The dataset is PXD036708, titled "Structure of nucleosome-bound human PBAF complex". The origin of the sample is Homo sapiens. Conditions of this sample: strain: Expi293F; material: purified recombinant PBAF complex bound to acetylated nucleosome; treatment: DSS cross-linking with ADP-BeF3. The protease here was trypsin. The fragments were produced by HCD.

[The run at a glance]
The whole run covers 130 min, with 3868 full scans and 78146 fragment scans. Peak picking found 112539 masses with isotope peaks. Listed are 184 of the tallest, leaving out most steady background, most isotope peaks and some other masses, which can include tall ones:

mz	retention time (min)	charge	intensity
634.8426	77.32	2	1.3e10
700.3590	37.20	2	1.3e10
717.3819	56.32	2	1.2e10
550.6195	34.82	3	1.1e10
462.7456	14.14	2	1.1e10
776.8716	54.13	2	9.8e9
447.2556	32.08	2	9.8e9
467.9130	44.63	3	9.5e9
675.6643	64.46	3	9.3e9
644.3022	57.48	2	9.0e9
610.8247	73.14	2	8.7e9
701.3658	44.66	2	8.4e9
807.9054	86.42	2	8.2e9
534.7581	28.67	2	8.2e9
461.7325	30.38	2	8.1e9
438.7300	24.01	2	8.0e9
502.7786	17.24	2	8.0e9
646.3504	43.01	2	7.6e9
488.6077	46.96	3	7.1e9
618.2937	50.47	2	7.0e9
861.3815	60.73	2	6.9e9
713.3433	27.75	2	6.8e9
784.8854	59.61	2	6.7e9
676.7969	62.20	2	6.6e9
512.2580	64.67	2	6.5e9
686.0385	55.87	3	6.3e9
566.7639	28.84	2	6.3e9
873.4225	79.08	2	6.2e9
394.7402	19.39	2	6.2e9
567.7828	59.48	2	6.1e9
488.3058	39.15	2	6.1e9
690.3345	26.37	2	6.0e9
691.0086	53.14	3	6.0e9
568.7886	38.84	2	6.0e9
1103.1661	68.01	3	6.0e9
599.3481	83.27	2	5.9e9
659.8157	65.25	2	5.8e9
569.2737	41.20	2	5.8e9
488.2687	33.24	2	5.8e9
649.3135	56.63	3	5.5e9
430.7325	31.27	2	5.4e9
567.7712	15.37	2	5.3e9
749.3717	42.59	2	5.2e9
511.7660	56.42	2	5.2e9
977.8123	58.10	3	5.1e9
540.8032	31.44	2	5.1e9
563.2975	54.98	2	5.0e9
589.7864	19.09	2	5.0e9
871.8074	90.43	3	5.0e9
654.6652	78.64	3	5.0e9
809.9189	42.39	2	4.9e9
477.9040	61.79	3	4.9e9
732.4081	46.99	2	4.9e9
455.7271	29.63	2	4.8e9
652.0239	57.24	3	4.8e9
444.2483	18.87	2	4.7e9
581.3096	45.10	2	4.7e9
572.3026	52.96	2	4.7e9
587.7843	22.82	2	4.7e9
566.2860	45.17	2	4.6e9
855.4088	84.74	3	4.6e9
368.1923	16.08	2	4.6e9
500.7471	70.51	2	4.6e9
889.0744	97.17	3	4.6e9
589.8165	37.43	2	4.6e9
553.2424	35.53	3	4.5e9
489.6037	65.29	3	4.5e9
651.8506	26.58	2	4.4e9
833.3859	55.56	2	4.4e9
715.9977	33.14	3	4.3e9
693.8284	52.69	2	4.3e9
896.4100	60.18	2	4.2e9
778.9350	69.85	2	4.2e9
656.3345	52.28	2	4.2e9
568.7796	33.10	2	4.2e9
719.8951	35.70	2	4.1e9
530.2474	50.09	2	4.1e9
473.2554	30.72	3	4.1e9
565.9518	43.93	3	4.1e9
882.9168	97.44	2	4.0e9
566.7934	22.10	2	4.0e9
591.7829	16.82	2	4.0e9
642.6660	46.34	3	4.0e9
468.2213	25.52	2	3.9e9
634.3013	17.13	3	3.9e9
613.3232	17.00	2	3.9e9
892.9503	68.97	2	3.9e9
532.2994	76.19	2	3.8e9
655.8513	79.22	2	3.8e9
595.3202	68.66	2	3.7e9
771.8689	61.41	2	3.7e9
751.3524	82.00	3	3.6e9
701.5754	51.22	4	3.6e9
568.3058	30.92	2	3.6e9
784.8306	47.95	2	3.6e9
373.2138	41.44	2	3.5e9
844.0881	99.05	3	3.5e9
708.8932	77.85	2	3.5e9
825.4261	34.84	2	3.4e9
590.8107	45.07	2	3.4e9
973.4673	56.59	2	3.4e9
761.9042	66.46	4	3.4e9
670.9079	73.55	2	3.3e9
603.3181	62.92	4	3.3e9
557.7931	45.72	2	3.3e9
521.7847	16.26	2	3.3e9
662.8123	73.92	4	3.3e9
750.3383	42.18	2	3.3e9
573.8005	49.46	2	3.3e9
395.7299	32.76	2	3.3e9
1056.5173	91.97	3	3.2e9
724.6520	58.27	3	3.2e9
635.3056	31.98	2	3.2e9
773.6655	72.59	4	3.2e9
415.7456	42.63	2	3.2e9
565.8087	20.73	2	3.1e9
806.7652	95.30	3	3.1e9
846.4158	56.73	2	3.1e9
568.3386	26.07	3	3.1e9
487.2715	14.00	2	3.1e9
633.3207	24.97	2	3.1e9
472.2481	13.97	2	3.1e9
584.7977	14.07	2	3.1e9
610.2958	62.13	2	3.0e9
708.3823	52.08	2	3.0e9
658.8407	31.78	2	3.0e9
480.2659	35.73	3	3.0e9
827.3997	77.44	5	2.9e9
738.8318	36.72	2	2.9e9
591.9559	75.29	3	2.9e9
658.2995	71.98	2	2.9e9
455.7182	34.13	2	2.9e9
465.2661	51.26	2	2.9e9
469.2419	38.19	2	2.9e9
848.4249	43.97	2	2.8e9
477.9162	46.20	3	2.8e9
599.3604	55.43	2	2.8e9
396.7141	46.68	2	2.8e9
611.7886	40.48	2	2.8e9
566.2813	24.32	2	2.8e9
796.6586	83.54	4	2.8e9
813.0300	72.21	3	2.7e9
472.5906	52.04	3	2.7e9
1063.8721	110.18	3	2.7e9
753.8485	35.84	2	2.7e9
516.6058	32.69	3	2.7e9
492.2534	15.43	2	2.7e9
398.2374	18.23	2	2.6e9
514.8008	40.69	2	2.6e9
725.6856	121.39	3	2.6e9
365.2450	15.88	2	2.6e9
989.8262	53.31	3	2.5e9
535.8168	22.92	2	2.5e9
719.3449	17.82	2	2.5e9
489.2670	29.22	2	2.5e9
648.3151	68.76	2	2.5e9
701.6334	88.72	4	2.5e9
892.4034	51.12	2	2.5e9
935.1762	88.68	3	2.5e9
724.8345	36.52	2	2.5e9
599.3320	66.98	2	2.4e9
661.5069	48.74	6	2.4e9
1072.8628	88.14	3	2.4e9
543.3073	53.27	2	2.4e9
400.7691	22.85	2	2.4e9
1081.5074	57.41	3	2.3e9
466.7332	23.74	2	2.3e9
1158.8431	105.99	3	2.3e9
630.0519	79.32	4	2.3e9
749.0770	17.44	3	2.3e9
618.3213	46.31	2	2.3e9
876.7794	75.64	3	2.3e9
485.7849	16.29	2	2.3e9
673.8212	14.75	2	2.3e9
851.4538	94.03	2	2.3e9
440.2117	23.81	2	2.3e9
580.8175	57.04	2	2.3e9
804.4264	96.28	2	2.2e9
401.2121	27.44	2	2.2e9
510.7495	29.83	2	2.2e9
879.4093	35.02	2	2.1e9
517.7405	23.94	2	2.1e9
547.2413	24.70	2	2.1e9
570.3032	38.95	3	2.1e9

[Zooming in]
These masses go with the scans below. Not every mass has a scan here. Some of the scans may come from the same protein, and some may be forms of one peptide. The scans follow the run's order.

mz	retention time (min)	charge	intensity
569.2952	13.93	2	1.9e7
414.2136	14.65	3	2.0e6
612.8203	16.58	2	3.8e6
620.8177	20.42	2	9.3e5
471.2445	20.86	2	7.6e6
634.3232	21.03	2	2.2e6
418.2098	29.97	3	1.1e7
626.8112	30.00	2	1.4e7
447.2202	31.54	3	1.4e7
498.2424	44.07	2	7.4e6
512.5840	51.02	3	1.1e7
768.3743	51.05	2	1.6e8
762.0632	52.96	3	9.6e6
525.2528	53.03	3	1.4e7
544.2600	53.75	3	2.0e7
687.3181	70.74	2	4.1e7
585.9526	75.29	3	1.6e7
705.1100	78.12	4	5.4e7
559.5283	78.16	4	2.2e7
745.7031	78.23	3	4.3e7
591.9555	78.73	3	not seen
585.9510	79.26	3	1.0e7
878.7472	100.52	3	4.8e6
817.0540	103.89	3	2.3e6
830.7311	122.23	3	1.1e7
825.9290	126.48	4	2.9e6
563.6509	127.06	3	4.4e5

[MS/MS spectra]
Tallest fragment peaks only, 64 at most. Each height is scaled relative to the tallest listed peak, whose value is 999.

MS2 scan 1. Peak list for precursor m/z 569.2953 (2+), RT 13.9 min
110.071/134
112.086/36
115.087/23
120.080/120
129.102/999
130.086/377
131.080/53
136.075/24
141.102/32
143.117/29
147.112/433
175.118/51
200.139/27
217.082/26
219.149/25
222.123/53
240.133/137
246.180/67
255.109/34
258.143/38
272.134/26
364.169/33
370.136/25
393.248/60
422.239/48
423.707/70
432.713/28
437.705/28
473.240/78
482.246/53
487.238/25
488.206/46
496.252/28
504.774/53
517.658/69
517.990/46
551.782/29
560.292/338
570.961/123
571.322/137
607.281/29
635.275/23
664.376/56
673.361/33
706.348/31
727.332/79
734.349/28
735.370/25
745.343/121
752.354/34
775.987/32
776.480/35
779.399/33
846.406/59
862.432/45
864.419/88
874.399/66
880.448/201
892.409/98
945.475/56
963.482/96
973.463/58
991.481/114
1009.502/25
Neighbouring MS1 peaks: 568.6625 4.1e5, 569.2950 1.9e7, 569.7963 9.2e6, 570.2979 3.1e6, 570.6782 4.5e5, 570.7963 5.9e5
Peak assignments: 147.11 y(1), 246.18 y(2), 393.25 y(3), 664.38 y(5), 779.40 y(6), 880.45 y(7), 504.77 y(8) 2+, 258.14 b(2), 745.34 b(6), 892.41 b(7), 991.48 b(8), 129.10 y(1)-H2O, 130.09 y(1)-NH3, 862.43 y(7)-H2O, 240.13 b(2)-H2O, 727.33 b(6)-H2O, 364.17 b(6)-H2O 2+, 874.40 b(7)-H2O, 437.71 b(7)-H2O 2+, 973.46 b(8)-H2O, 487.24 b(8)-H2O 2+, 864.42 a(7), 963.48 a(8), 560.29 precursor-H2O 2+, 217.08 internal TD, 272.13 internal DR, 488.21 internal TDRD, 112.09 Imm-R-NH3, 120.08 Imm-F
ID: EKTDRDFVK
Confidence in the match: 0.99
Close rivals: none
Source protein: AT-rich interactive domain-containing protein 2 (ARID2, Q68CP9)

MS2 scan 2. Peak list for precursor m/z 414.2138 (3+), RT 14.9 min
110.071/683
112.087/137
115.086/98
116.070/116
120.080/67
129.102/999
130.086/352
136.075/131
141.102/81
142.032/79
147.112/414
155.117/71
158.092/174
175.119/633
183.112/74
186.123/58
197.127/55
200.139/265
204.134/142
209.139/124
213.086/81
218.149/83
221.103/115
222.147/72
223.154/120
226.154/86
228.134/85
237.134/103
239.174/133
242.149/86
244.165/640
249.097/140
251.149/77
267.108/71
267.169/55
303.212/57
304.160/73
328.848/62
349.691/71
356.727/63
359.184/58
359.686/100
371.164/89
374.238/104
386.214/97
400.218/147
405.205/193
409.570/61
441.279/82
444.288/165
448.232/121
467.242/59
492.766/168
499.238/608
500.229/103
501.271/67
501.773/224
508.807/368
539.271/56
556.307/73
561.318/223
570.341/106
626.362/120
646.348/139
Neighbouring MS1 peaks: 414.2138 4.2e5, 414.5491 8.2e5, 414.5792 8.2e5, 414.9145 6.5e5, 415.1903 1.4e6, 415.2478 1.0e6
Peak assignments: 147.11 y(1), 244.17 y(2), 237.13 b(2), 499.24 b(8) 2+, 129.10 y(1)-H2O, 130.09 y(1)-NH3, 226.15 y(2)-H2O, 448.23 b(4)-CH4SO, 561.32 b(5)-CH4SO, 304.16 b(5)-H2O 2+, 209.14 a(2), 110.07 Imm-H
ID: HVM[Oxidation]QLEKDPK
Confidence in the match: 0.70
Close rivals: something else (confidence 0.30)
Source protein: AT-rich interactive domain-containing protein 2 (ARID2, Q68CP9), if the peptide is right

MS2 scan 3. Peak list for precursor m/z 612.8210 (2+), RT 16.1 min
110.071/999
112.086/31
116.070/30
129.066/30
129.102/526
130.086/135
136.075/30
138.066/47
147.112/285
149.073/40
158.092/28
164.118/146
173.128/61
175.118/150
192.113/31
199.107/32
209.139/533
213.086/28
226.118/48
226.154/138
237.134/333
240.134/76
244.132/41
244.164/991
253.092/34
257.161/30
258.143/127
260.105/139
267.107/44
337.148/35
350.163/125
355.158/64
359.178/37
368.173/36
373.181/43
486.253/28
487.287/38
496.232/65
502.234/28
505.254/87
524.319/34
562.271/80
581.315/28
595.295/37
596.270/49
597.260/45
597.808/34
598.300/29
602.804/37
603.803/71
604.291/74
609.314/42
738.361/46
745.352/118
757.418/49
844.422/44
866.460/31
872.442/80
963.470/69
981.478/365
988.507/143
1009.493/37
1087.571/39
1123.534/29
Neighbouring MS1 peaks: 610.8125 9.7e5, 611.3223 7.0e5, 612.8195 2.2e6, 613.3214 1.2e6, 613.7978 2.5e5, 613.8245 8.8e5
Peak assignments: 147.11 y(1), 244.16 y(2), 487.29 y(4), 988.51 y(8), 1087.57 y(9), 237.13 b(2), 368.17 b(3), 496.23 b(4), 609.31 b(5), 738.36 b(6), 866.46 b(7), 981.48 b(8), 129.10 y(1)-H2O, 130.09 y(1)-NH3, 226.15 y(2)-H2O, 350.16 b(3)-H2O, 963.47 b(8)-H2O, 209.14 a(2), 213.09 internal DP, 240.13 internal EK-H2O, 258.14 internal EK, 260.11 internal MQ, 486.25 internal LEKD, 502.23 internal MQLE, 110.07 Imm-H
ID: HVMQLEKDPK
Confidence in the match: 0.99
Close rivals: none
Source protein: AT-rich interactive domain-containing protein 2 (ARID2, Q68CP9)

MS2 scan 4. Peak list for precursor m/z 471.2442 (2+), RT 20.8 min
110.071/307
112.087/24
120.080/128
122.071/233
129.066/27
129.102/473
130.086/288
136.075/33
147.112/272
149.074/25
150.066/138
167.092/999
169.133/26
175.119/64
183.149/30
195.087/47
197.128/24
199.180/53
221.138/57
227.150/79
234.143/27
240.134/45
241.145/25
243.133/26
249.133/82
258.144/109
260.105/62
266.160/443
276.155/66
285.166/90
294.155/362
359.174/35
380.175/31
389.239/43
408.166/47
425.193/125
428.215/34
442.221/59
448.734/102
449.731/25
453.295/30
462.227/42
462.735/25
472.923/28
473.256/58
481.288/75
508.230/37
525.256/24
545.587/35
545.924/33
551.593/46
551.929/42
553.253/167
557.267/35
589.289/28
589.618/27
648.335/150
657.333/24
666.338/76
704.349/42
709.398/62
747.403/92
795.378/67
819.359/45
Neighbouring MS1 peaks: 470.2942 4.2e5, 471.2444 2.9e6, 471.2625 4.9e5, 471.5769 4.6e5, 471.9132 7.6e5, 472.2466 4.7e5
Peak assignments: 147.11 y(1), 276.16 y(2), 389.24 y(3), 648.34 y(5), 747.40 y(6), 195.09 b(1), 294.16 b(2), 425.19 b(3), 553.25 b(4), 666.34 b(5), 795.38 b(6), 129.10 y(1)-H2O, 130.09 y(1)-NH3, 258.14 y(2)-H2O, 167.09 a(1), 266.16 a(2), 525.26 a(4), 462.74 precursor-NH3 2+, 243.13 internal LE, 260.11 internal MQ, 359.17 internal VMQ, 110.07 Imm-H
ID: [Carbamidomethyl]-HVMQLEK
Confidence in the match: 0.50
Close rivals: H[Carbamidomethyl]VMQLEK (confidence 0.40)
Source protein: AT-rich interactive domain-containing protein 2 (ARID2, Q68CP9)

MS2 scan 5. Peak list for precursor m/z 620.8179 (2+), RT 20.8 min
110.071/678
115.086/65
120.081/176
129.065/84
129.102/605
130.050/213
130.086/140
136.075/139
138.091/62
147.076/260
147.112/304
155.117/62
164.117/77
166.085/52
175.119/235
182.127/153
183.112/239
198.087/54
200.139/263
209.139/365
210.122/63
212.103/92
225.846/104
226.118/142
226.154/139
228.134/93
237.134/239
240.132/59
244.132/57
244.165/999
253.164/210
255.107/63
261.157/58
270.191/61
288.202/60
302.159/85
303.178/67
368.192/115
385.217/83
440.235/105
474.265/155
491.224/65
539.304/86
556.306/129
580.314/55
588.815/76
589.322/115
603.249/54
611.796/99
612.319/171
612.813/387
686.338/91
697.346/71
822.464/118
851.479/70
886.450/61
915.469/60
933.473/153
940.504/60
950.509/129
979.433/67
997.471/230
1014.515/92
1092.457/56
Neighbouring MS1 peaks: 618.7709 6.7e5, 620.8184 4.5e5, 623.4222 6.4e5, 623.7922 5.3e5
Compared with scan 3, this peptide measures about 15.99 Da heavier. Shared peaks include that scan's b(2), y(1) and y(2). Shifted by that mass: scan 3's b(8) to 997.47.
Peak assignments: 147.11 y(1), 244.17 y(2), 237.13 b(2), 997.47 b(8), 129.10 y(1)-H2O, 130.09 y(1)-NH3, 226.15 y(2)-H2O, 940.50 y(8)-CH4SO, 933.47 b(8)-CH4SO, 209.14 a(2), 612.32 precursor-NH3 2+, 110.07 Imm-H
ID: HVM[Oxidation]QLEKDPK
Confidence in the match: 0.90
Close rivals: none
Source protein: AT-rich interactive domain-containing protein 2 (ARID2, Q68CP9)
Probably mixed in: QVQSLM[Oxidation]VHQR (2+), giving 175.12 y(1), 228.13 b(2), 303.18 y(2), 440.24 y(3), 539.30 y(4), 556.31 b(5), 686.34 y(5), 1014.52 y(8)

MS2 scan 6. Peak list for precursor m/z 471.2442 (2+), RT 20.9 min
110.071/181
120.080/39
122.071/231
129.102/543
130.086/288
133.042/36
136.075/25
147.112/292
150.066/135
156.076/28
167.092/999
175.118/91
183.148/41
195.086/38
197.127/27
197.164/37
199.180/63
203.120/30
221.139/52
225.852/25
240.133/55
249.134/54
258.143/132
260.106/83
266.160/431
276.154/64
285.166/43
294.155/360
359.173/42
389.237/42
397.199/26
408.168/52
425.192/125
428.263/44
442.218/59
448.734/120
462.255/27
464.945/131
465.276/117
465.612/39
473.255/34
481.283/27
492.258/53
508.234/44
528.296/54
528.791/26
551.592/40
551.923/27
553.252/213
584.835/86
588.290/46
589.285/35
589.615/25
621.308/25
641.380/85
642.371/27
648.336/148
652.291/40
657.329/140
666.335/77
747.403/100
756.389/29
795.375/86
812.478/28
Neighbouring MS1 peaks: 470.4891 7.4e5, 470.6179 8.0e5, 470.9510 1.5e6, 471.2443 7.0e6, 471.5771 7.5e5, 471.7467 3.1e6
Peak assignments: 147.11 y(1), 276.15 y(2), 389.24 y(3), 648.34 y(5), 747.40 y(6), 195.09 b(1), 294.16 b(2), 425.19 b(3), 553.25 b(4), 666.34 b(5), 795.38 b(6), 129.10 y(1)-H2O, 130.09 y(1)-NH3, 258.14 y(2)-H2O, 167.09 a(1), 266.16 a(2), 397.20 a(3), 260.11 internal MQ, 359.17 internal VMQ, 110.07 Imm-H
ID: [Carbamidomethyl]-HVMQLEK
Confidence in the match: 0.50
Close rivals: H[Carbamidomethyl]VMQLEK (confidence 0.40)
Source protein: AT-rich interactive domain-containing protein 2 (ARID2, Q68CP9)

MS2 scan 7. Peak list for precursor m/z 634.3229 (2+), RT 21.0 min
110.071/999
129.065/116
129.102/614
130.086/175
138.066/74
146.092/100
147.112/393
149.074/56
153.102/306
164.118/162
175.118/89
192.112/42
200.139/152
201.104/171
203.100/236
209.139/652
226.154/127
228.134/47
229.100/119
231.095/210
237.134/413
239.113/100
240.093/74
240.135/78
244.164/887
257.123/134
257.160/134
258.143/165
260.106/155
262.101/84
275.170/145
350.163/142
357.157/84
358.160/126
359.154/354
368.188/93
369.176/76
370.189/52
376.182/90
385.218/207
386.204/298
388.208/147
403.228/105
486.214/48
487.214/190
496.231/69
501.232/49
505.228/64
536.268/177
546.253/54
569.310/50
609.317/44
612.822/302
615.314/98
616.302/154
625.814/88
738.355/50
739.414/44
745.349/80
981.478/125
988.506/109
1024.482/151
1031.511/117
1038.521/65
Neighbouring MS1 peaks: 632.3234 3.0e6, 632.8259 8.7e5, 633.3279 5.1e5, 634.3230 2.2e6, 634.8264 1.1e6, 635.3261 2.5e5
Against scan 3, this peptide measures about 43.00 Da heavier. Shared peaks include that scan's b(2), b(4), b(5), b(6), y(1) and y(2). Moved by the same mass: that scan's b(8) to 1024.48, y(8) to 1031.51.
Peak assignments: 147.11 y(1), 244.16 y(2), 1031.51 y(8), 237.13 b(2), 496.23 b(4), 609.32 b(5), 738.36 b(6), 1024.48 b(8), 129.10 y(1)-H2O, 130.09 y(1)-NH3, 226.15 y(2)-H2O, 350.16 b(3)-H2O, 209.14 a(2), 625.81 precursor-NH3 2+, 110.07 Imm-H
ID: HVMQLEK[Carbamyl]DPK
Confidence in the match: 0.90
Close rivals: none
Source protein: AT-rich interactive domain-containing protein 2 (ARID2, Q68CP9)

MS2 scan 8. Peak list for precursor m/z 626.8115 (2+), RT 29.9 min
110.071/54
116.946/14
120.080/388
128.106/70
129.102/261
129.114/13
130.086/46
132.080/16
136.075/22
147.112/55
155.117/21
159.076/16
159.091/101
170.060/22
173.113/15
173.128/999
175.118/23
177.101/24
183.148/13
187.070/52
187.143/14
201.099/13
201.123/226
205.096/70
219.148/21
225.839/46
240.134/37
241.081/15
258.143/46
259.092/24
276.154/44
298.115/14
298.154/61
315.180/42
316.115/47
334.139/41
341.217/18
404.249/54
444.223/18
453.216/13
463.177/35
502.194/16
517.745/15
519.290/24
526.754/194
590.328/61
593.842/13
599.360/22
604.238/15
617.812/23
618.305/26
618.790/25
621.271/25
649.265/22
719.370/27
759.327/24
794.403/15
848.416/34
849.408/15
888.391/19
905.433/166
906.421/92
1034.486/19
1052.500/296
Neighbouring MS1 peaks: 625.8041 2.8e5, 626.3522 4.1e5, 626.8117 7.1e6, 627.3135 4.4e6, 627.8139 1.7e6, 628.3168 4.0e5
Peak assignments: 147.11 y(1), 276.15 y(2), 404.25 y(3), 590.33 y(4), 719.37 y(5), 848.42 y(6), 905.43 y(7), 453.22 y(7) 2+, 1052.50 y(8), 526.75 y(8) 2+, 201.12 b(2), 129.10 y(1)-H2O, 130.09 y(1)-NH3, 258.14 y(2)-H2O, 1034.49 y(8)-H2O, 517.75 y(8)-H2O 2+, 173.13 a(2), 617.81 precursor-H2O 2+, 159.08 internal GE-CO, 177.10 internal FG-CO, 187.07 internal GE, 205.10 internal FG, 241.08 internal EE-H2O, 259.09 internal EE, 315.18 internal WK, 316.12 internal GEE, 334.14 internal FGE, 444.22 internal EWK, 463.18 internal FGEE, 502.19 internal GEEW, 120.08 Imm-F, 159.09 Imm-W
ID: TVFGEEWKEK
Confidence in the match: 0.99
Close rivals: none
Source protein: AT-rich interactive domain-containing protein 2 (ARID2, Q68CP9)

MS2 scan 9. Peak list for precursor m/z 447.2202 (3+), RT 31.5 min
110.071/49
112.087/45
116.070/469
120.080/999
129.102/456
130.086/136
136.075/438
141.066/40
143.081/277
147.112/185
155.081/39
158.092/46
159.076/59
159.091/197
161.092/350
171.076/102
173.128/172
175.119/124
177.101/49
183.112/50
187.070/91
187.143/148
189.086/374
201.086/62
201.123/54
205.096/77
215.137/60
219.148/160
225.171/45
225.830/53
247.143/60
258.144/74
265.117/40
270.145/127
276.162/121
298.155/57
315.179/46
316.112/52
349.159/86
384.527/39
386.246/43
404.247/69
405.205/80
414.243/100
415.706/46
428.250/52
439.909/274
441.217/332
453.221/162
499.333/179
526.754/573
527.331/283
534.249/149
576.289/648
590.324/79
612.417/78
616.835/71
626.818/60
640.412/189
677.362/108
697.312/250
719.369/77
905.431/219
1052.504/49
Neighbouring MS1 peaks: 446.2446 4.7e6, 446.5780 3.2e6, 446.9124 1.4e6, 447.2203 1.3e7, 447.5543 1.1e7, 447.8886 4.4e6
Against scan 8, the neutral mass is about 87.03 Da heavier. Recurring here: scan 8's y(1), y(3), y(4), y(5), y(7), y(7) 2+, y(8) and y(8) 2+.
Peak assignments: 147.11 y(1), 404.25 y(3), 590.32 y(4), 719.37 y(5), 905.43 y(7), 453.22 y(7) 2+, 1052.50 y(8), 526.75 y(8) 2+, 576.29 y(9) 2+, 384.53 y(9) 3+, 626.82 y(10) 2+, 189.09 b(2), 129.10 y(1)-H2O, 130.09 y(1)-NH3, 258.14 y(2)-H2O, 415.71 y(6)-H2O 2+, 171.08 b(2)-H2O, 270.15 b(3)-H2O, 161.09 a(2), 441.22 precursor-H2O 3+, 159.08 internal GE-CO, 173.13 internal TV-CO, 177.10 internal FG-CO, 183.11 internal TV-H2O, 187.07 internal GE, 201.12 internal TV, 205.10 internal FG, 219.15 internal VF-CO, 247.14 internal VF, 315.18 internal WK, 316.11 internal GEE, 120.08 Imm-F, 159.09 Imm-W
ID: STVFGEEWKEK
Confidence in the match: 0.99
Close rivals: none
Source protein: AT-rich interactive domain-containing protein 2 (ARID2, Q68CP9)

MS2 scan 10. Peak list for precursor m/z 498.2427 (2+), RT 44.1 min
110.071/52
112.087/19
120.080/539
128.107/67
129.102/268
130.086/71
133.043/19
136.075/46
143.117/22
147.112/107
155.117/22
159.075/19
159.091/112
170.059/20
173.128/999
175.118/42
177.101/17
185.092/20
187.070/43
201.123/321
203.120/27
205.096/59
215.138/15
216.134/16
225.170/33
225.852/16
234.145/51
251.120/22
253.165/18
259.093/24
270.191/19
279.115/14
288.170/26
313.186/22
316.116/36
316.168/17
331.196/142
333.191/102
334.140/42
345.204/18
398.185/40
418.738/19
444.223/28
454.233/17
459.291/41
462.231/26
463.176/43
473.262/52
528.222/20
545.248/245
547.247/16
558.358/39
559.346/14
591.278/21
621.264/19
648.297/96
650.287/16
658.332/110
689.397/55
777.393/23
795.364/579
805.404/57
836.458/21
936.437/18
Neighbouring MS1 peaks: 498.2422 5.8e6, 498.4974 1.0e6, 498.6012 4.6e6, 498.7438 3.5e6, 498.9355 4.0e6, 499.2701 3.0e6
Relative to scan 8, this peptide measures about 257.14 Da lighter. Shared peaks include scan 8's b(2) and y(1). Moved by the same mass: that scan's y(4) to 333.19 (y(2) here), y(5) to 462.23 (y(3) here), y(6) to 591.28 (y(4) here), y(7) to 648.30 (y(5) here), y(8) to 795.36 (y(6) here).
Peak assignments: 147.11 y(1), 333.19 y(2), 462.23 y(3), 591.28 y(4), 648.30 y(5), 795.36 y(6), 398.19 y(6) 2+, 201.12 b(2), 129.10 y(1)-H2O, 130.09 y(1)-NH3, 316.17 y(2)-NH3, 444.22 y(3)-H2O, 173.13 a(2), 159.08 internal GE-CO, 177.10 internal FG-CO, 187.07 internal GE, 205.10 internal FG, 259.09 internal EE, 334.14 internal FGE, 120.08 Imm-F, 159.09 Imm-W
ID: TVFGEEWK
Confidence in the match: 0.99
Close rivals: none
Source protein: AT-rich interactive domain-containing protein 2 (ARID2, Q68CP9)

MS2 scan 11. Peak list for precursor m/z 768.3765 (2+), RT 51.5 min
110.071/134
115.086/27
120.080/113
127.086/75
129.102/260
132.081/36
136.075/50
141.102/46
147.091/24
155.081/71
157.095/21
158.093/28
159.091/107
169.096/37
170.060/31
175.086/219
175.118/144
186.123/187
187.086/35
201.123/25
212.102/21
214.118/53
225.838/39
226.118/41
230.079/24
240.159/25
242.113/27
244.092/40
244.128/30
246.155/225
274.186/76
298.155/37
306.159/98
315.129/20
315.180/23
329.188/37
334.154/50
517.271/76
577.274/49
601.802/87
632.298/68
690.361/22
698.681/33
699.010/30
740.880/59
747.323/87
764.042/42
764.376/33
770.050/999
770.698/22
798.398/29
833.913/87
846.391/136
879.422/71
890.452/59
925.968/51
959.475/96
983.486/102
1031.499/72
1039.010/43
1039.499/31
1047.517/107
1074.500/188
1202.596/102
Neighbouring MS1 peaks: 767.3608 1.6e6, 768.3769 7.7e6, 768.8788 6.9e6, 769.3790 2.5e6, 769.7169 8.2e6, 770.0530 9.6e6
Peak assignments: 175.12 y(1), 274.19 y(2), 517.27 y(4), 632.30 y(5), 747.32 y(6), 846.39 y(7), 959.48 y(8), 1074.50 y(9), 1202.60 y(10), 601.80 y(10) 2+, 334.15 b(2), 577.27 b(4), 690.36 b(5), 158.09 y(1)-NH3, 306.16 a(2), 120.08 Imm-F, 159.09 Imm-W
ID: FWKDIVDDNEVR
Confidence in the match: 0.99
Close rivals: none
Source protein: AT-rich interactive domain-containing protein 2 (ARID2, Q68CP9)

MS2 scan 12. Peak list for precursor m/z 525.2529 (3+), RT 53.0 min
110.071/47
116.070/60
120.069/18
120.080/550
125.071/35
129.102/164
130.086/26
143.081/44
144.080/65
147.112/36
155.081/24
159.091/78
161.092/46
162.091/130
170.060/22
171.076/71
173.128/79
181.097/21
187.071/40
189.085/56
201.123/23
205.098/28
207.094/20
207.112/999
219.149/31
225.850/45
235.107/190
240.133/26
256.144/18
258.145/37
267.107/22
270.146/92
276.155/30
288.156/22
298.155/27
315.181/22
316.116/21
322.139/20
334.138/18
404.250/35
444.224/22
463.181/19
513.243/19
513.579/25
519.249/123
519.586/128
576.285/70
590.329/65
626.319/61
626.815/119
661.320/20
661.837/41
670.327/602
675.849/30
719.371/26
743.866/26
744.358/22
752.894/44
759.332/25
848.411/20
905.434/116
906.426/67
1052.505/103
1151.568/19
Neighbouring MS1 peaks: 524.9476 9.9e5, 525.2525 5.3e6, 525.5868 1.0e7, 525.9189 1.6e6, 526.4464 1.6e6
Against scan 9, the neutral mass is about 234.10 Da heavier. The peaks in common include scan 9's y(1), y(3), y(4), y(5), y(7), y(8), y(9) 2+ and y(10) 2+.
Peak assignments: 147.11 y(1), 276.16 y(2), 404.25 y(3), 590.33 y(4), 719.37 y(5), 848.41 y(6), 905.43 y(7), 1052.51 y(8), 1151.57 y(9), 576.29 y(9) 2+, 626.82 y(10) 2+, 670.33 y(11) 2+, 743.87 y(12) 2+, 235.11 b(2), 322.14 b(3), 129.10 y(1)-H2O, 130.09 y(1)-NH3, 258.15 y(2)-H2O, 661.32 y(11)-H2O 2+, 207.11 a(2), 519.25 precursor-H2O 3+, 519.59 precursor-NH3 3+, 161.09 internal ST-CO, 171.08 internal ST-H2O, 173.13 internal TV-CO, 187.07 internal GE, 189.09 internal ST, 201.12 internal TV, 205.10 internal FG, 270.15 internal STV-H2O, 288.16 internal STV, 315.18 internal WK, 316.12 internal GEE, 334.14 internal FGE, 444.22 internal EWK, 463.18 internal FGEE, 120.08 Imm-F, 159.09 Imm-W
ID: SFSTVFGEEWKEK
Confidence in the match: 0.99
Close rivals: none
Source protein: AT-rich interactive domain-containing protein 2 (ARID2, Q68CP9)

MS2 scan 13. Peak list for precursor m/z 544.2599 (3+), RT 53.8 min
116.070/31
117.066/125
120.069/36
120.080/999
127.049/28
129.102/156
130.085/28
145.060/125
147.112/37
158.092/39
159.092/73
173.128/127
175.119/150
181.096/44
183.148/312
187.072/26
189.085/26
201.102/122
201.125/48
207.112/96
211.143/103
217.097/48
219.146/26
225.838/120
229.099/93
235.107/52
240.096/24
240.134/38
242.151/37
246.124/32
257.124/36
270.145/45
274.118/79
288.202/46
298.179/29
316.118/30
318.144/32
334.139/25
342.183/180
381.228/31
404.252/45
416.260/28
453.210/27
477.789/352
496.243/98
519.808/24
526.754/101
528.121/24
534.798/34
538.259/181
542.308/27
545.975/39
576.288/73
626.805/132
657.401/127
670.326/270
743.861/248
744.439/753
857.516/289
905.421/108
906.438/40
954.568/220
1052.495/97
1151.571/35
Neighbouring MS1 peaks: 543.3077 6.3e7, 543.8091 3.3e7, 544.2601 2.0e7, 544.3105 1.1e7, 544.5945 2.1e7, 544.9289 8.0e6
Compared with scan 12, the neutral mass is about 57.02 Da heavier. The peaks in common include scan 12's y(3), y(7), y(8), y(9), y(9) 2+, y(10) 2+, y(11) 2+ and y(12) 2+.
Peak assignments: 147.11 y(1), 404.25 y(3), 905.42 y(7), 1052.50 y(8), 526.75 y(8) 2+, 1151.57 y(9), 576.29 y(9) 2+, 626.81 y(10) 2+, 670.33 y(11) 2+, 743.86 y(12) 2+, 496.24 y(12) 3+, 145.06 b(2), 129.10 y(1)-H2O, 130.09 y(1)-NH3, 127.05 b(2)-H2O, 274.12 b(3)-H2O, 117.07 a(2), 538.26 precursor-H2O 3+, 334.14 internal FGE, 120.08 Imm-F, 159.09 Imm-W
ID: GSFSTVFGEEWKEK
Confidence in the match: 0.99
Close rivals: none
Source protein: AT-rich interactive domain-containing protein 2 (ARID2, Q68CP9)

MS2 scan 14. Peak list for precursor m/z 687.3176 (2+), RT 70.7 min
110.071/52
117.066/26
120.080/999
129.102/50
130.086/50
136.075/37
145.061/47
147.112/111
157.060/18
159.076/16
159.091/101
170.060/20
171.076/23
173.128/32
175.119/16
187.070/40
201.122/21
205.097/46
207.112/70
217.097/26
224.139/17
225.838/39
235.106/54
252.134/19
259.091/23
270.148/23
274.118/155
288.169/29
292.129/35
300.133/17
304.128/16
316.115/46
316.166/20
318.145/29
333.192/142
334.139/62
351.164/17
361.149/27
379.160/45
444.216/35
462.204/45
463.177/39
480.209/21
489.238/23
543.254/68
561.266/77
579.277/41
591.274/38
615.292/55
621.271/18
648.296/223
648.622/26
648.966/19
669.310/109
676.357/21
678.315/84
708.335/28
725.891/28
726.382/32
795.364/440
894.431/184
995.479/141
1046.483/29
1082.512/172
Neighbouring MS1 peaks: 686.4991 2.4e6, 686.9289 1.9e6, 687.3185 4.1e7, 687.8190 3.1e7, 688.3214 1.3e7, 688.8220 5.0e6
Against scan 13, the neutral mass is about 257.14 Da lighter. The peaks in common include scan 13's b(2) and y(1). Shifted by that mass, divided by the ion's charge: that scan's y(7) to 648.30 (y(5) here), y(8) to 795.36 (y(6) here), y(9) to 894.43 (y(7) here), y(12) 2+ to 615.29 (y(10) 2+ here).
Peak assignments: 147.11 y(1), 333.19 y(2), 591.27 y(4), 648.30 y(5), 795.36 y(6), 894.43 y(7), 995.48 y(8), 1082.51 y(9), 615.29 y(10) 2+, 145.06 b(2), 292.13 b(3), 379.16 b(4), 480.21 b(5), 579.28 b(6), 129.10 y(1)-H2O, 130.09 y(1)-NH3, 316.17 y(2)-NH3, 489.24 y(8)-H2O 2+, 274.12 b(3)-H2O, 361.15 b(4)-H2O, 561.27 b(6)-H2O, 708.34 b(7)-H2O, 117.07 a(2), 351.16 a(4), 678.32 precursor-H2O 2+, 159.08 internal GE-CO, 173.13 internal TV-CO, 187.07 internal GE, 201.12 internal TV, 205.10 internal FG, 207.11 internal SF-CO, 217.10 internal SF-H2O, 235.11 internal SF, 259.09 internal EE, 316.12 internal GEE, 334.14 internal FGE, 120.08 Imm-F, 159.09 Imm-W
ID: GSFSTVFGEEWK
Confidence in the match: 0.99
Close rivals: none
Source protein: AT-rich interactive domain-containing protein 2 (ARID2, Q68CP9)

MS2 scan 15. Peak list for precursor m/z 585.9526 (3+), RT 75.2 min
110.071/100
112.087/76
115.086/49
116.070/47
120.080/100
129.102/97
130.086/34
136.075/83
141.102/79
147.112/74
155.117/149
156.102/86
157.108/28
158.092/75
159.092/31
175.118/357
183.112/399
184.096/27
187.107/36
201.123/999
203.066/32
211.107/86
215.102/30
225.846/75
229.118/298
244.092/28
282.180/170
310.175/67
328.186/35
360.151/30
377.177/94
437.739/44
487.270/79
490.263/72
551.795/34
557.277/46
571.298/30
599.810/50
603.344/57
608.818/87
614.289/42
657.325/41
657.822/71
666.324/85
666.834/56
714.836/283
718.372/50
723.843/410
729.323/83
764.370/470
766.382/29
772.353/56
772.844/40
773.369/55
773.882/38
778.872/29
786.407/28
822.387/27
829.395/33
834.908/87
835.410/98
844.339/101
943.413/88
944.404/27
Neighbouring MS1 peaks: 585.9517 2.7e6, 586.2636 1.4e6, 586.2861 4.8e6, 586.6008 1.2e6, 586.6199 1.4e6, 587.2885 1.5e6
Peak assignments: 175.12 y(1), 377.18 y(3), 490.26 y(4), 603.34 y(5), 718.37 y(6), 437.74 y(7) 2+, 487.27 y(8) 2+, 551.80 y(9) 2+, 608.82 y(10) 2+, 657.33 y(11) 2+, 714.84 y(12) 2+, 764.37 y(13) 2+, 229.12 b(2), 328.19 b(3), 157.11 y(1)-H2O, 158.09 y(1)-NH3, 360.15 y(3)-NH3, 599.81 y(10)-H2O 2+, 211.11 b(2)-H2O, 310.18 b(3)-H2O, 201.12 a(2), 187.11 internal VD-CO, 203.07 internal SD, 215.10 internal VD, 244.09 internal NE, 112.09 Imm-R-NH3
ID: DIVDD[Dehydrated]NEVRDLISDR
Confidence in the match: 0.55
Close rivals: DIVD[Dehydrated]DNEVRDLISDR (confidence 0.30); something else (confidence 0.15)
Source protein: AT-rich interactive domain-containing protein 2 (ARID2, Q68CP9)

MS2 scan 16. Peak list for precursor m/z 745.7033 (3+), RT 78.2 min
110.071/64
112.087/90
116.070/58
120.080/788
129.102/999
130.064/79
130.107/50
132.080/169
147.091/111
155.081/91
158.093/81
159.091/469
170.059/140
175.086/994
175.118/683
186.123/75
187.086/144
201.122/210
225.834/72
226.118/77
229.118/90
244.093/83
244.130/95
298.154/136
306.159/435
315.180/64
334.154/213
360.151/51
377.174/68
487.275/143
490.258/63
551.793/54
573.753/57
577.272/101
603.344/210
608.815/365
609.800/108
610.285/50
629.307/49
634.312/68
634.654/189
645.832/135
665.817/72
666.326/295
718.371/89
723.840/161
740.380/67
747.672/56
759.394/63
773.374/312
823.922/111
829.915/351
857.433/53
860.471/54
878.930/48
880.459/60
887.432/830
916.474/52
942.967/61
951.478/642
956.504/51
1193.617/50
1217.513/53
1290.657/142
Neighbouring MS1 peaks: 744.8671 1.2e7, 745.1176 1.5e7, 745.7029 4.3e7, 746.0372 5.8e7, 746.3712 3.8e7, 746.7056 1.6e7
Against scan 11, this peptide measures about 699.35 Da heavier. Shared peaks include scan 11's b(2), b(4) and y(1). Moved by the same mass, divided by the ion's charge: that scan's y(10) 2+ to 951.48 (y(16) 2+ here).
Peak assignments: 175.12 y(1), 377.17 y(3), 490.26 y(4), 603.34 y(5), 718.37 y(6), 487.28 y(8) 2+, 551.79 y(9) 2+, 608.82 y(10) 2+, 666.33 y(11) 2+, 723.84 y(12) 2+, 773.37 y(13) 2+, 829.92 y(14) 2+, 887.43 y(15) 2+, 951.48 y(16) 2+, 634.65 y(16) 3+, 334.15 b(2), 577.27 b(4), 158.09 y(1)-NH3, 360.15 y(3)-NH3, 857.43 y(7)-NH3, 956.50 y(8)-NH3, 942.97 y(16)-NH3 2+, 306.16 a(2), 201.12 internal IS, 229.12 internal DI, 244.09 internal NE, 315.18 internal WK, 112.09 Imm-R-NH3, 120.08 Imm-F, 159.09 Imm-W
ID: FWKDIVDDNEVRDLISDR
Confidence in the match: 0.98
Close rivals: none
Source protein: AT-rich interactive domain-containing protein 2 (ARID2, Q68CP9)

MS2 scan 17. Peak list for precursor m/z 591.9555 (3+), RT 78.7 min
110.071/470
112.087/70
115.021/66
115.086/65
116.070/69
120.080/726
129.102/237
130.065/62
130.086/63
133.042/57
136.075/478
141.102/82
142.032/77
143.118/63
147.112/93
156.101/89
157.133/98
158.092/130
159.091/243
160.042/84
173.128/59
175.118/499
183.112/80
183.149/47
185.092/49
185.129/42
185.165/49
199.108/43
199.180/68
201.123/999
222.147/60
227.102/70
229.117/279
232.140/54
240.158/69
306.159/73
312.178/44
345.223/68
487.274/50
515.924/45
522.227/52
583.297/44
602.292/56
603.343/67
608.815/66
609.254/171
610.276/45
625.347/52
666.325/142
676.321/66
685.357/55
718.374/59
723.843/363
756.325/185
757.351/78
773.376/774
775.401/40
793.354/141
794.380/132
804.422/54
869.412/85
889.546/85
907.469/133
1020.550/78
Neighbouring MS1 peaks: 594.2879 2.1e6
Against scan 16, the neutral mass is about 461.24 Da lighter. Shared peaks include scan 16's y(1), y(5), y(6), y(8) 2+, y(10) 2+, y(11) 2+, y(12) 2+ and y(13) 2+.
Peak assignments: 175.12 y(1), 603.34 y(5), 718.37 y(6), 487.27 y(8) 2+, 608.82 y(10) 2+, 666.33 y(11) 2+, 723.84 y(12) 2+, 773.38 y(13) 2+, 515.92 y(13) 3+, 229.12 b(2), 158.09 y(1)-NH3, 201.12 a(2), 112.09 Imm-R-NH3
ID: DIVDDNEVRDLISDR
Confidence in the match: 0.99
Close rivals: none
Source protein: AT-rich interactive domain-containing protein 2 (ARID2, Q68CP9)

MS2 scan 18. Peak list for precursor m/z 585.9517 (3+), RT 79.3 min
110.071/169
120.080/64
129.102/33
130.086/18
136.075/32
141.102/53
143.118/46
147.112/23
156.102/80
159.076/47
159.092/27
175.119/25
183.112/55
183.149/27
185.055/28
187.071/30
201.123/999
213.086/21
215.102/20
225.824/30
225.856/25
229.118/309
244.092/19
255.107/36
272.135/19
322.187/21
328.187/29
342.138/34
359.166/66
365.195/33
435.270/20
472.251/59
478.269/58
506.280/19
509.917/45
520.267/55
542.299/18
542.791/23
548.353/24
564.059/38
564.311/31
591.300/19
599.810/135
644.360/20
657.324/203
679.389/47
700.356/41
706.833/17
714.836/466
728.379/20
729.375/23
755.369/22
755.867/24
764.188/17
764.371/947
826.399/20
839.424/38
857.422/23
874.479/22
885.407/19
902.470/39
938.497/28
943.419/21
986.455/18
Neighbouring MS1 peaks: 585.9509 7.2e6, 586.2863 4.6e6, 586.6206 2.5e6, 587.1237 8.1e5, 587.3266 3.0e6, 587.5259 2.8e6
Compared with scan 17, this peptide measures about 18.01 Da lighter. Shared peaks include scan 17's b(2) and y(1). Moved by the same mass, divided by the ion's charge: scan 17's y(6) to 700.36, y(8) 2+ to 478.27, y(10) 2+ to 599.81, y(11) 2+ to 657.32, y(12) 2+ to 714.84.
Peak assignments: 175.12 y(1), 272.14 y(2), 359.17 y(3), 472.25 y(4), 700.36 y(6), 478.27 y(8) 2+, 542.79 y(9) 2+, 599.81 y(10) 2+, 657.32 y(11) 2+, 714.84 y(12) 2+, 764.37 y(13) 2+, 509.92 y(13) 3+, 229.12 b(2), 328.19 b(3), 255.11 y(2)-NH3, 342.14 y(3)-NH3, 938.50 y(8)-NH3, 591.30 y(10)-NH3 2+, 755.37 y(13)-H2O 2+, 201.12 a(2), 185.06 internal SD[Dehydrated], 215.10 internal VD, 244.09 internal NE, 755.87 y(13)-H2O 2+ isotope
ID: DIVDDNEVRDLISD[Dehydrated]R
Confidence in the match: 0.85
Close rivals: something else (confidence 0.15)
Source protein: AT-rich interactive domain-containing protein 2 (ARID2, Q68CP9)

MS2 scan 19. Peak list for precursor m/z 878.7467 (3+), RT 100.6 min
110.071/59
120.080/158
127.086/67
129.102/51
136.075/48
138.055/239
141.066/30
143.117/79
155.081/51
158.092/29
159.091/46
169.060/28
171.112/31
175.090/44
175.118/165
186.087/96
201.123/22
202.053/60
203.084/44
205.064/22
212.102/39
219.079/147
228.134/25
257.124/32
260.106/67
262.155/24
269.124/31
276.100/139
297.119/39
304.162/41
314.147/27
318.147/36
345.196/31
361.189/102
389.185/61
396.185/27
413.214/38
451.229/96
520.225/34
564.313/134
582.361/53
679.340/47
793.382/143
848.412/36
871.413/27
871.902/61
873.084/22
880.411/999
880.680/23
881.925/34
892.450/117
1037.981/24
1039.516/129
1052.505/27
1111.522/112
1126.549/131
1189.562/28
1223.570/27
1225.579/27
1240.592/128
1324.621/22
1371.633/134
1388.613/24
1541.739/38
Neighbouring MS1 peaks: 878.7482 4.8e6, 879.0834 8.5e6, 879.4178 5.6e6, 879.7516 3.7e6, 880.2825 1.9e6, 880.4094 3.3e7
Peak assignments: 848.41 y(6), 1052.51 y(8), 1037.98 y(18) 2+, 1111.52 y(19) 2+, 1189.56 y(21) 2+, 793.38 y(21) 3+, 186.09 b(2), 257.12 b(3), 314.15 b(4), 413.21 b(5), 129.10 y(1)-H2O, 169.06 b(2)-NH3, 297.12 b(4)-NH3, 396.19 b(5)-NH3, 158.09 a(2), 873.08 precursor-NH3 3+, 120.08 Imm-F, 159.09 Imm-W
ID: ANAGVFDDTLGSFSTVFGEEWKEK
Confidence in the match: 0.90
Close rivals: none
Source protein: AT-rich interactive domain-containing protein 2 (ARID2, Q68CP9)

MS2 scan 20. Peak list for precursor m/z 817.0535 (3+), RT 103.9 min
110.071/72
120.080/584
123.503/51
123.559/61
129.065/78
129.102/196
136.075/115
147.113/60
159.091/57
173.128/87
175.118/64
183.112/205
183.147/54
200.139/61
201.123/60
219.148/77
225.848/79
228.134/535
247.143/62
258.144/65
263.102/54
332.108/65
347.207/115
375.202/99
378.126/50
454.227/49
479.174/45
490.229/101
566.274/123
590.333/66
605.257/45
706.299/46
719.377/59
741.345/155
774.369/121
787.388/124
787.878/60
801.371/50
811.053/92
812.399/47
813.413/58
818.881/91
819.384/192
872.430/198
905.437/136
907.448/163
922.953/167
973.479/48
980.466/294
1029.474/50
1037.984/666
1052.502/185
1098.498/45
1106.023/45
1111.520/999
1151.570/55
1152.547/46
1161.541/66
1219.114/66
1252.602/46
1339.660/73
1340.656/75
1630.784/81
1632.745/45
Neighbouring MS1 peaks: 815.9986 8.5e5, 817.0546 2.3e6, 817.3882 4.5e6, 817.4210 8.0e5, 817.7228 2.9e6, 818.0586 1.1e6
Compared with scan 19, the neutral mass is about 185.08 Da lighter. Recurring here: that scan's y(8), y(18) 2+ and y(19) 2+. Moved by the same mass: scan 19's b(4) to 129.07 (b(2) here), b(5) to 228.13 (b(3) here).
Peak assignments: 147.11 y(1), 590.33 y(4), 719.38 y(5), 905.44 y(7), 1052.50 y(8), 1151.57 y(9), 1252.60 y(10), 1339.66 y(11), 787.39 y(13) 2+, 1630.78 y(14), 872.43 y(15) 2+, 922.95 y(16) 2+, 980.47 y(17) 2+, 1037.98 y(18) 2+, 1111.52 y(19) 2+, 741.35 y(19) 3+, 774.37 y(20) 3+, 129.07 b(2), 228.13 b(3), 375.20 b(4), 490.23 b(5), 605.26 b(6), 706.30 b(7), 819.38 b(8), 129.10 y(1)-H2O, 258.14 y(2)-H2O, 1029.47 y(18)-NH3 2+, 1152.55 y(20)-NH3 2+, 801.37 b(8)-H2O, 200.14 a(3), 347.21 a(4), 811.05 precursor-H2O 3+, 173.13 internal TV-CO, 183.11 internal TV-H2O, 201.12 internal TV, 219.15 internal VF-CO, 247.14 internal VF, 263.10 internal FD, 332.11 internal DDT, 378.13 internal FDD, 479.17 internal FDDT, 120.08 Imm-F, 159.09 Imm-W, 1340.66 y(11) isotope
ID: AGVFDDTLGSFSTVFGEEWKEK
Confidence in the match: 0.99
Close rivals: none
Source protein: AT-rich interactive domain-containing protein 2 (ARID2, Q68CP9)

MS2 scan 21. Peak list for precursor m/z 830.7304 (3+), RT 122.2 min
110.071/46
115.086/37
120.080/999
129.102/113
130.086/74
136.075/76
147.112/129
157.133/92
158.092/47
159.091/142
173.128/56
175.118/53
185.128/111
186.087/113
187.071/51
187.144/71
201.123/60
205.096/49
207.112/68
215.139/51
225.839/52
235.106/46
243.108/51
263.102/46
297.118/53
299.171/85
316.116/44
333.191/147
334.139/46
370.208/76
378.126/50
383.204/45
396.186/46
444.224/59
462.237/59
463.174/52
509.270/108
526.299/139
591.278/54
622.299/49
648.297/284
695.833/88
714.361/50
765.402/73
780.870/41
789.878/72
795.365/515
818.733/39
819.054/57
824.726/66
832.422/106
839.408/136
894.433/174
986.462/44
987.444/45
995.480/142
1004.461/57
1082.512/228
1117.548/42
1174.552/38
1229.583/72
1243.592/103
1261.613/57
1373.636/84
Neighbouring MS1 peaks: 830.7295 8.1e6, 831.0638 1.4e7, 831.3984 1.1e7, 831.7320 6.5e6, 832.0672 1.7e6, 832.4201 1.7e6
Relative to scan 14, the neutral mass is about 1116.55 Da heavier. The peaks in common include that scan's y(1), y(2), y(4), y(5), y(6), y(7), y(8) and y(9). Shifted by that mass: scan 14's b(2) to 1261.61 (b(13) here).
Peak assignments: 147.11 y(1), 333.19 y(2), 462.24 y(3), 591.28 y(4), 648.30 y(5), 795.37 y(6), 894.43 y(7), 995.48 y(8), 1082.51 y(9), 1229.58 y(10), 1373.64 y(12), 185.13 b(2), 299.17 b(3), 370.21 b(4), 526.30 b(6), 1004.46 b(10), 1117.55 b(11), 1261.61 b(13), 129.10 y(1)-H2O, 130.09 y(1)-NH3, 444.22 y(3)-H2O, 509.27 b(6)-NH3, 986.46 b(10)-H2O, 987.44 b(10)-NH3, 1243.59 b(13)-H2O, 157.13 a(2), 824.73 precursor-H2O 3+, 158.09 internal AN-CO, 173.13 internal TV-CO, 186.09 internal AN, 187.07 internal GE, 187.14 internal TL-CO, 201.12 internal TV, 205.10 internal FG, 207.11 internal SF-CO, 215.14 internal TL, 235.11 internal SF, 243.11 internal NAG, 263.10 internal FD, 334.14 internal FGE, 378.13 internal FDD, 120.08 Imm-F, 159.09 Imm-W
ID: LANAGVFDDTLGSFSTVFGEEWK
Confidence in the match: 0.99
Close rivals: none
Source protein: AT-rich interactive domain-containing protein 2 (ARID2, Q68CP9)

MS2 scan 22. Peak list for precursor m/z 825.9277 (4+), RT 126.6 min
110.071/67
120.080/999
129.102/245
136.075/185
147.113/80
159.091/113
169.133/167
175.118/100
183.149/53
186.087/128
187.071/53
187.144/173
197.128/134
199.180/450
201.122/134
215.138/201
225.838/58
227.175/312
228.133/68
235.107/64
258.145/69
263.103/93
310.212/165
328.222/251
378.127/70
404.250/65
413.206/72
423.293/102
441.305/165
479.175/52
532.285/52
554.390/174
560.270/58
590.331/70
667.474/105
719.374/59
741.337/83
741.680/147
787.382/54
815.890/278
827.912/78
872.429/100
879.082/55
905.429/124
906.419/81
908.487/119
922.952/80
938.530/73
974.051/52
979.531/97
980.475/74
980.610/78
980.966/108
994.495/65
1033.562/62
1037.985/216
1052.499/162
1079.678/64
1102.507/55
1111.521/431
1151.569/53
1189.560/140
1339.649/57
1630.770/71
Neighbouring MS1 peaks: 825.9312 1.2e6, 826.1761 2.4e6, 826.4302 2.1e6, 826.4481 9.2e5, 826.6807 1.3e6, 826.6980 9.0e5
Relative to scan 19, this peptide measures about 666.46 Da heavier. Shared peaks include scan 19's y(8), y(18) 2+, y(19) 2+ and y(21) 2+. Moved by the same mass: scan 19's b(4) to 980.61 (b(10) here), b(5) to 1079.68 (b(11) here).
Peak assignments: 147.11 y(1), 404.25 y(3), 590.33 y(4), 719.37 y(5), 905.43 y(7), 1052.50 y(8), 1151.57 y(9), 1339.65 y(11), 787.38 y(13) 2+, 1630.77 y(14), 815.89 y(14) 2+, 872.43 y(15) 2+, 922.95 y(16) 2+, 980.48 y(17) 2+, 1037.99 y(18) 2+, 1111.52 y(19) 2+, 1189.56 y(21) 2+, 227.18 b(2), 328.22 b(3), 441.31 b(4), 554.39 b(5), 667.47 b(6), 980.61 b(10), 1079.68 b(11), 129.10 y(1)-H2O, 258.15 y(2)-H2O, 1102.51 y(19)-H2O 2+, 310.21 b(3)-H2O, 423.29 b(4)-H2O, 199.18 a(2), 186.09 internal AN, 187.07 internal GE, 187.14 internal IT-CO, 197.13 internal IT-H2O, 201.12 internal TV, 215.14 internal IT, 228.13 internal AGV, 235.11 internal SF, 263.10 internal FD, 378.13 internal FDD, 479.18 internal FDDT, 120.08 Imm-F, 159.09 Imm-W
ID: IITLLLANAGVFDDTLGSFSTVFGEEWKEK
Confidence in the match: 0.99
Close rivals: none
Source protein: AT-rich interactive domain-containing protein 2 (ARID2, Q68CP9)

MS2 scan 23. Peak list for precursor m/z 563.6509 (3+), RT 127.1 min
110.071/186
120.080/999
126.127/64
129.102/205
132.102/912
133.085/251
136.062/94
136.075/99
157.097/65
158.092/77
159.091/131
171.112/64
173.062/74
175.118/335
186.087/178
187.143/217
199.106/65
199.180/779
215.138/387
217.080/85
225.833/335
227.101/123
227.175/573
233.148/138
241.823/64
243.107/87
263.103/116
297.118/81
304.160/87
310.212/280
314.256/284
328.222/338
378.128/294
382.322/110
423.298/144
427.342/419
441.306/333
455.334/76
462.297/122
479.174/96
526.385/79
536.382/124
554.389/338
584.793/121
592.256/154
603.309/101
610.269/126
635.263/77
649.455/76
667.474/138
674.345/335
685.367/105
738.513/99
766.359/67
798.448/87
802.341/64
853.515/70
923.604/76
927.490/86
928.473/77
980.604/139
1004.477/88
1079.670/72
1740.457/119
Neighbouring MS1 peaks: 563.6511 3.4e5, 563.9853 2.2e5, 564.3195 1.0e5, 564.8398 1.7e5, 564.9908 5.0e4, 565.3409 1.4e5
Against scan 22, the neutral mass is about 1611.75 Da lighter. Recurring here: scan 22's b(2), b(3), b(4), b(5), b(6), b(10) and b(11).
Peak assignments: 132.10 y(1), 233.15 y(2), 610.27 y(5), 766.36 y(7), 227.18 b(2), 328.22 b(3), 441.31 b(4), 554.39 b(5), 667.47 b(6), 738.51 b(7), 980.60 b(10), 1079.67 b(11), 215.14 y(2)-H2O, 592.26 y(5)-H2O, 310.21 b(3)-H2O, 423.30 b(4)-H2O, 536.38 b(5)-H2O, 649.46 b(6)-H2O, 199.18 a(2), 129.10 internal GV-CO, 157.10 internal GV, 158.09 internal AN-CO, 186.09 internal AN, 217.08 internal DT, 243.11 internal NAG, 263.10 internal FD, 378.13 internal FDD, 479.17 internal FDDT, 120.08 Imm-F
ID: IITLLLANAGVFDDTL
Confidence in the match: 0.99
Close rivals: none
Source protein: AT-rich interactive domain-containing protein 2 (ARID2, Q68CP9)

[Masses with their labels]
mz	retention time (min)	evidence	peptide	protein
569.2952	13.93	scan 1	EKTDRDFVK	ARID2
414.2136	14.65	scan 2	HVM[Oxidation]QLEKDPK (uncertain)	ARID2, if the peptide is right
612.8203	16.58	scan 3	HVMQLEKDPK	ARID2
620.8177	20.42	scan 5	HVM[Oxidation]QLEKDPK	ARID2
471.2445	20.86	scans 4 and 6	[Carbamidomethyl]-HVMQLEK (site uncertain)	ARID2
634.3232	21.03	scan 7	HVMQLEK[Carbamyl]DPK	ARID2
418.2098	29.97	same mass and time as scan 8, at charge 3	TVFGEEWKEK	ARID2
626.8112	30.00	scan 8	TVFGEEWKEK	ARID2
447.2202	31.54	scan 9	STVFGEEWKEK	ARID2
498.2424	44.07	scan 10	TVFGEEWK	ARID2
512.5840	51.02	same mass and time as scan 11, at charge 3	FWKDIVDDNEVR	ARID2
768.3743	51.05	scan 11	FWKDIVDDNEVR	ARID2
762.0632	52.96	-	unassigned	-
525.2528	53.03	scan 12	SFSTVFGEEWKEK	ARID2
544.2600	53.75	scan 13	GSFSTVFGEEWKEK	ARID2
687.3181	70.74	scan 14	GSFSTVFGEEWK	ARID2
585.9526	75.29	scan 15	DIVDD[Dehydrated]NEVRDLISDR (site uncertain)	ARID2
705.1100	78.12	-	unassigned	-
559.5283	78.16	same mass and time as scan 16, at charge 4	FWKDIVDDNEVRDLISDR	ARID2
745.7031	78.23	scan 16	FWKDIVDDNEVRDLISDR	ARID2
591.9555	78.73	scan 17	DIVDDNEVRDLISDR	ARID2
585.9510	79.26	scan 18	DIVDDNEVRDLISD[Dehydrated]R	ARID2
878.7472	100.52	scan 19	ANAGVFDDTLGSFSTVFGEEWKEK	ARID2
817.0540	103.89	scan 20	AGVFDDTLGSFSTVFGEEWKEK	ARID2
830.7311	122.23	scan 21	LANAGVFDDTLGSFSTVFGEEWK	ARID2
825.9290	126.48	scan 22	IITLLLANAGVFDDTLGSFSTVFGEEWKEK	ARID2
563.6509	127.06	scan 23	IITLLLANAGVFDDTL	ARID2

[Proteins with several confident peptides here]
- Scans 1, 3, 4, 5, 6, 7, 8, 9, 10, 11, 12, 13, 14, 15, 16, 17, 18, 19, 20, 21, 22 and 23: 17 peptides of AT-rich interactive domain-containing protein 2 (ARID2, Q68CP9). These scans cover residues 189-253 of its 1835 residues. Scan 2 may belong here too.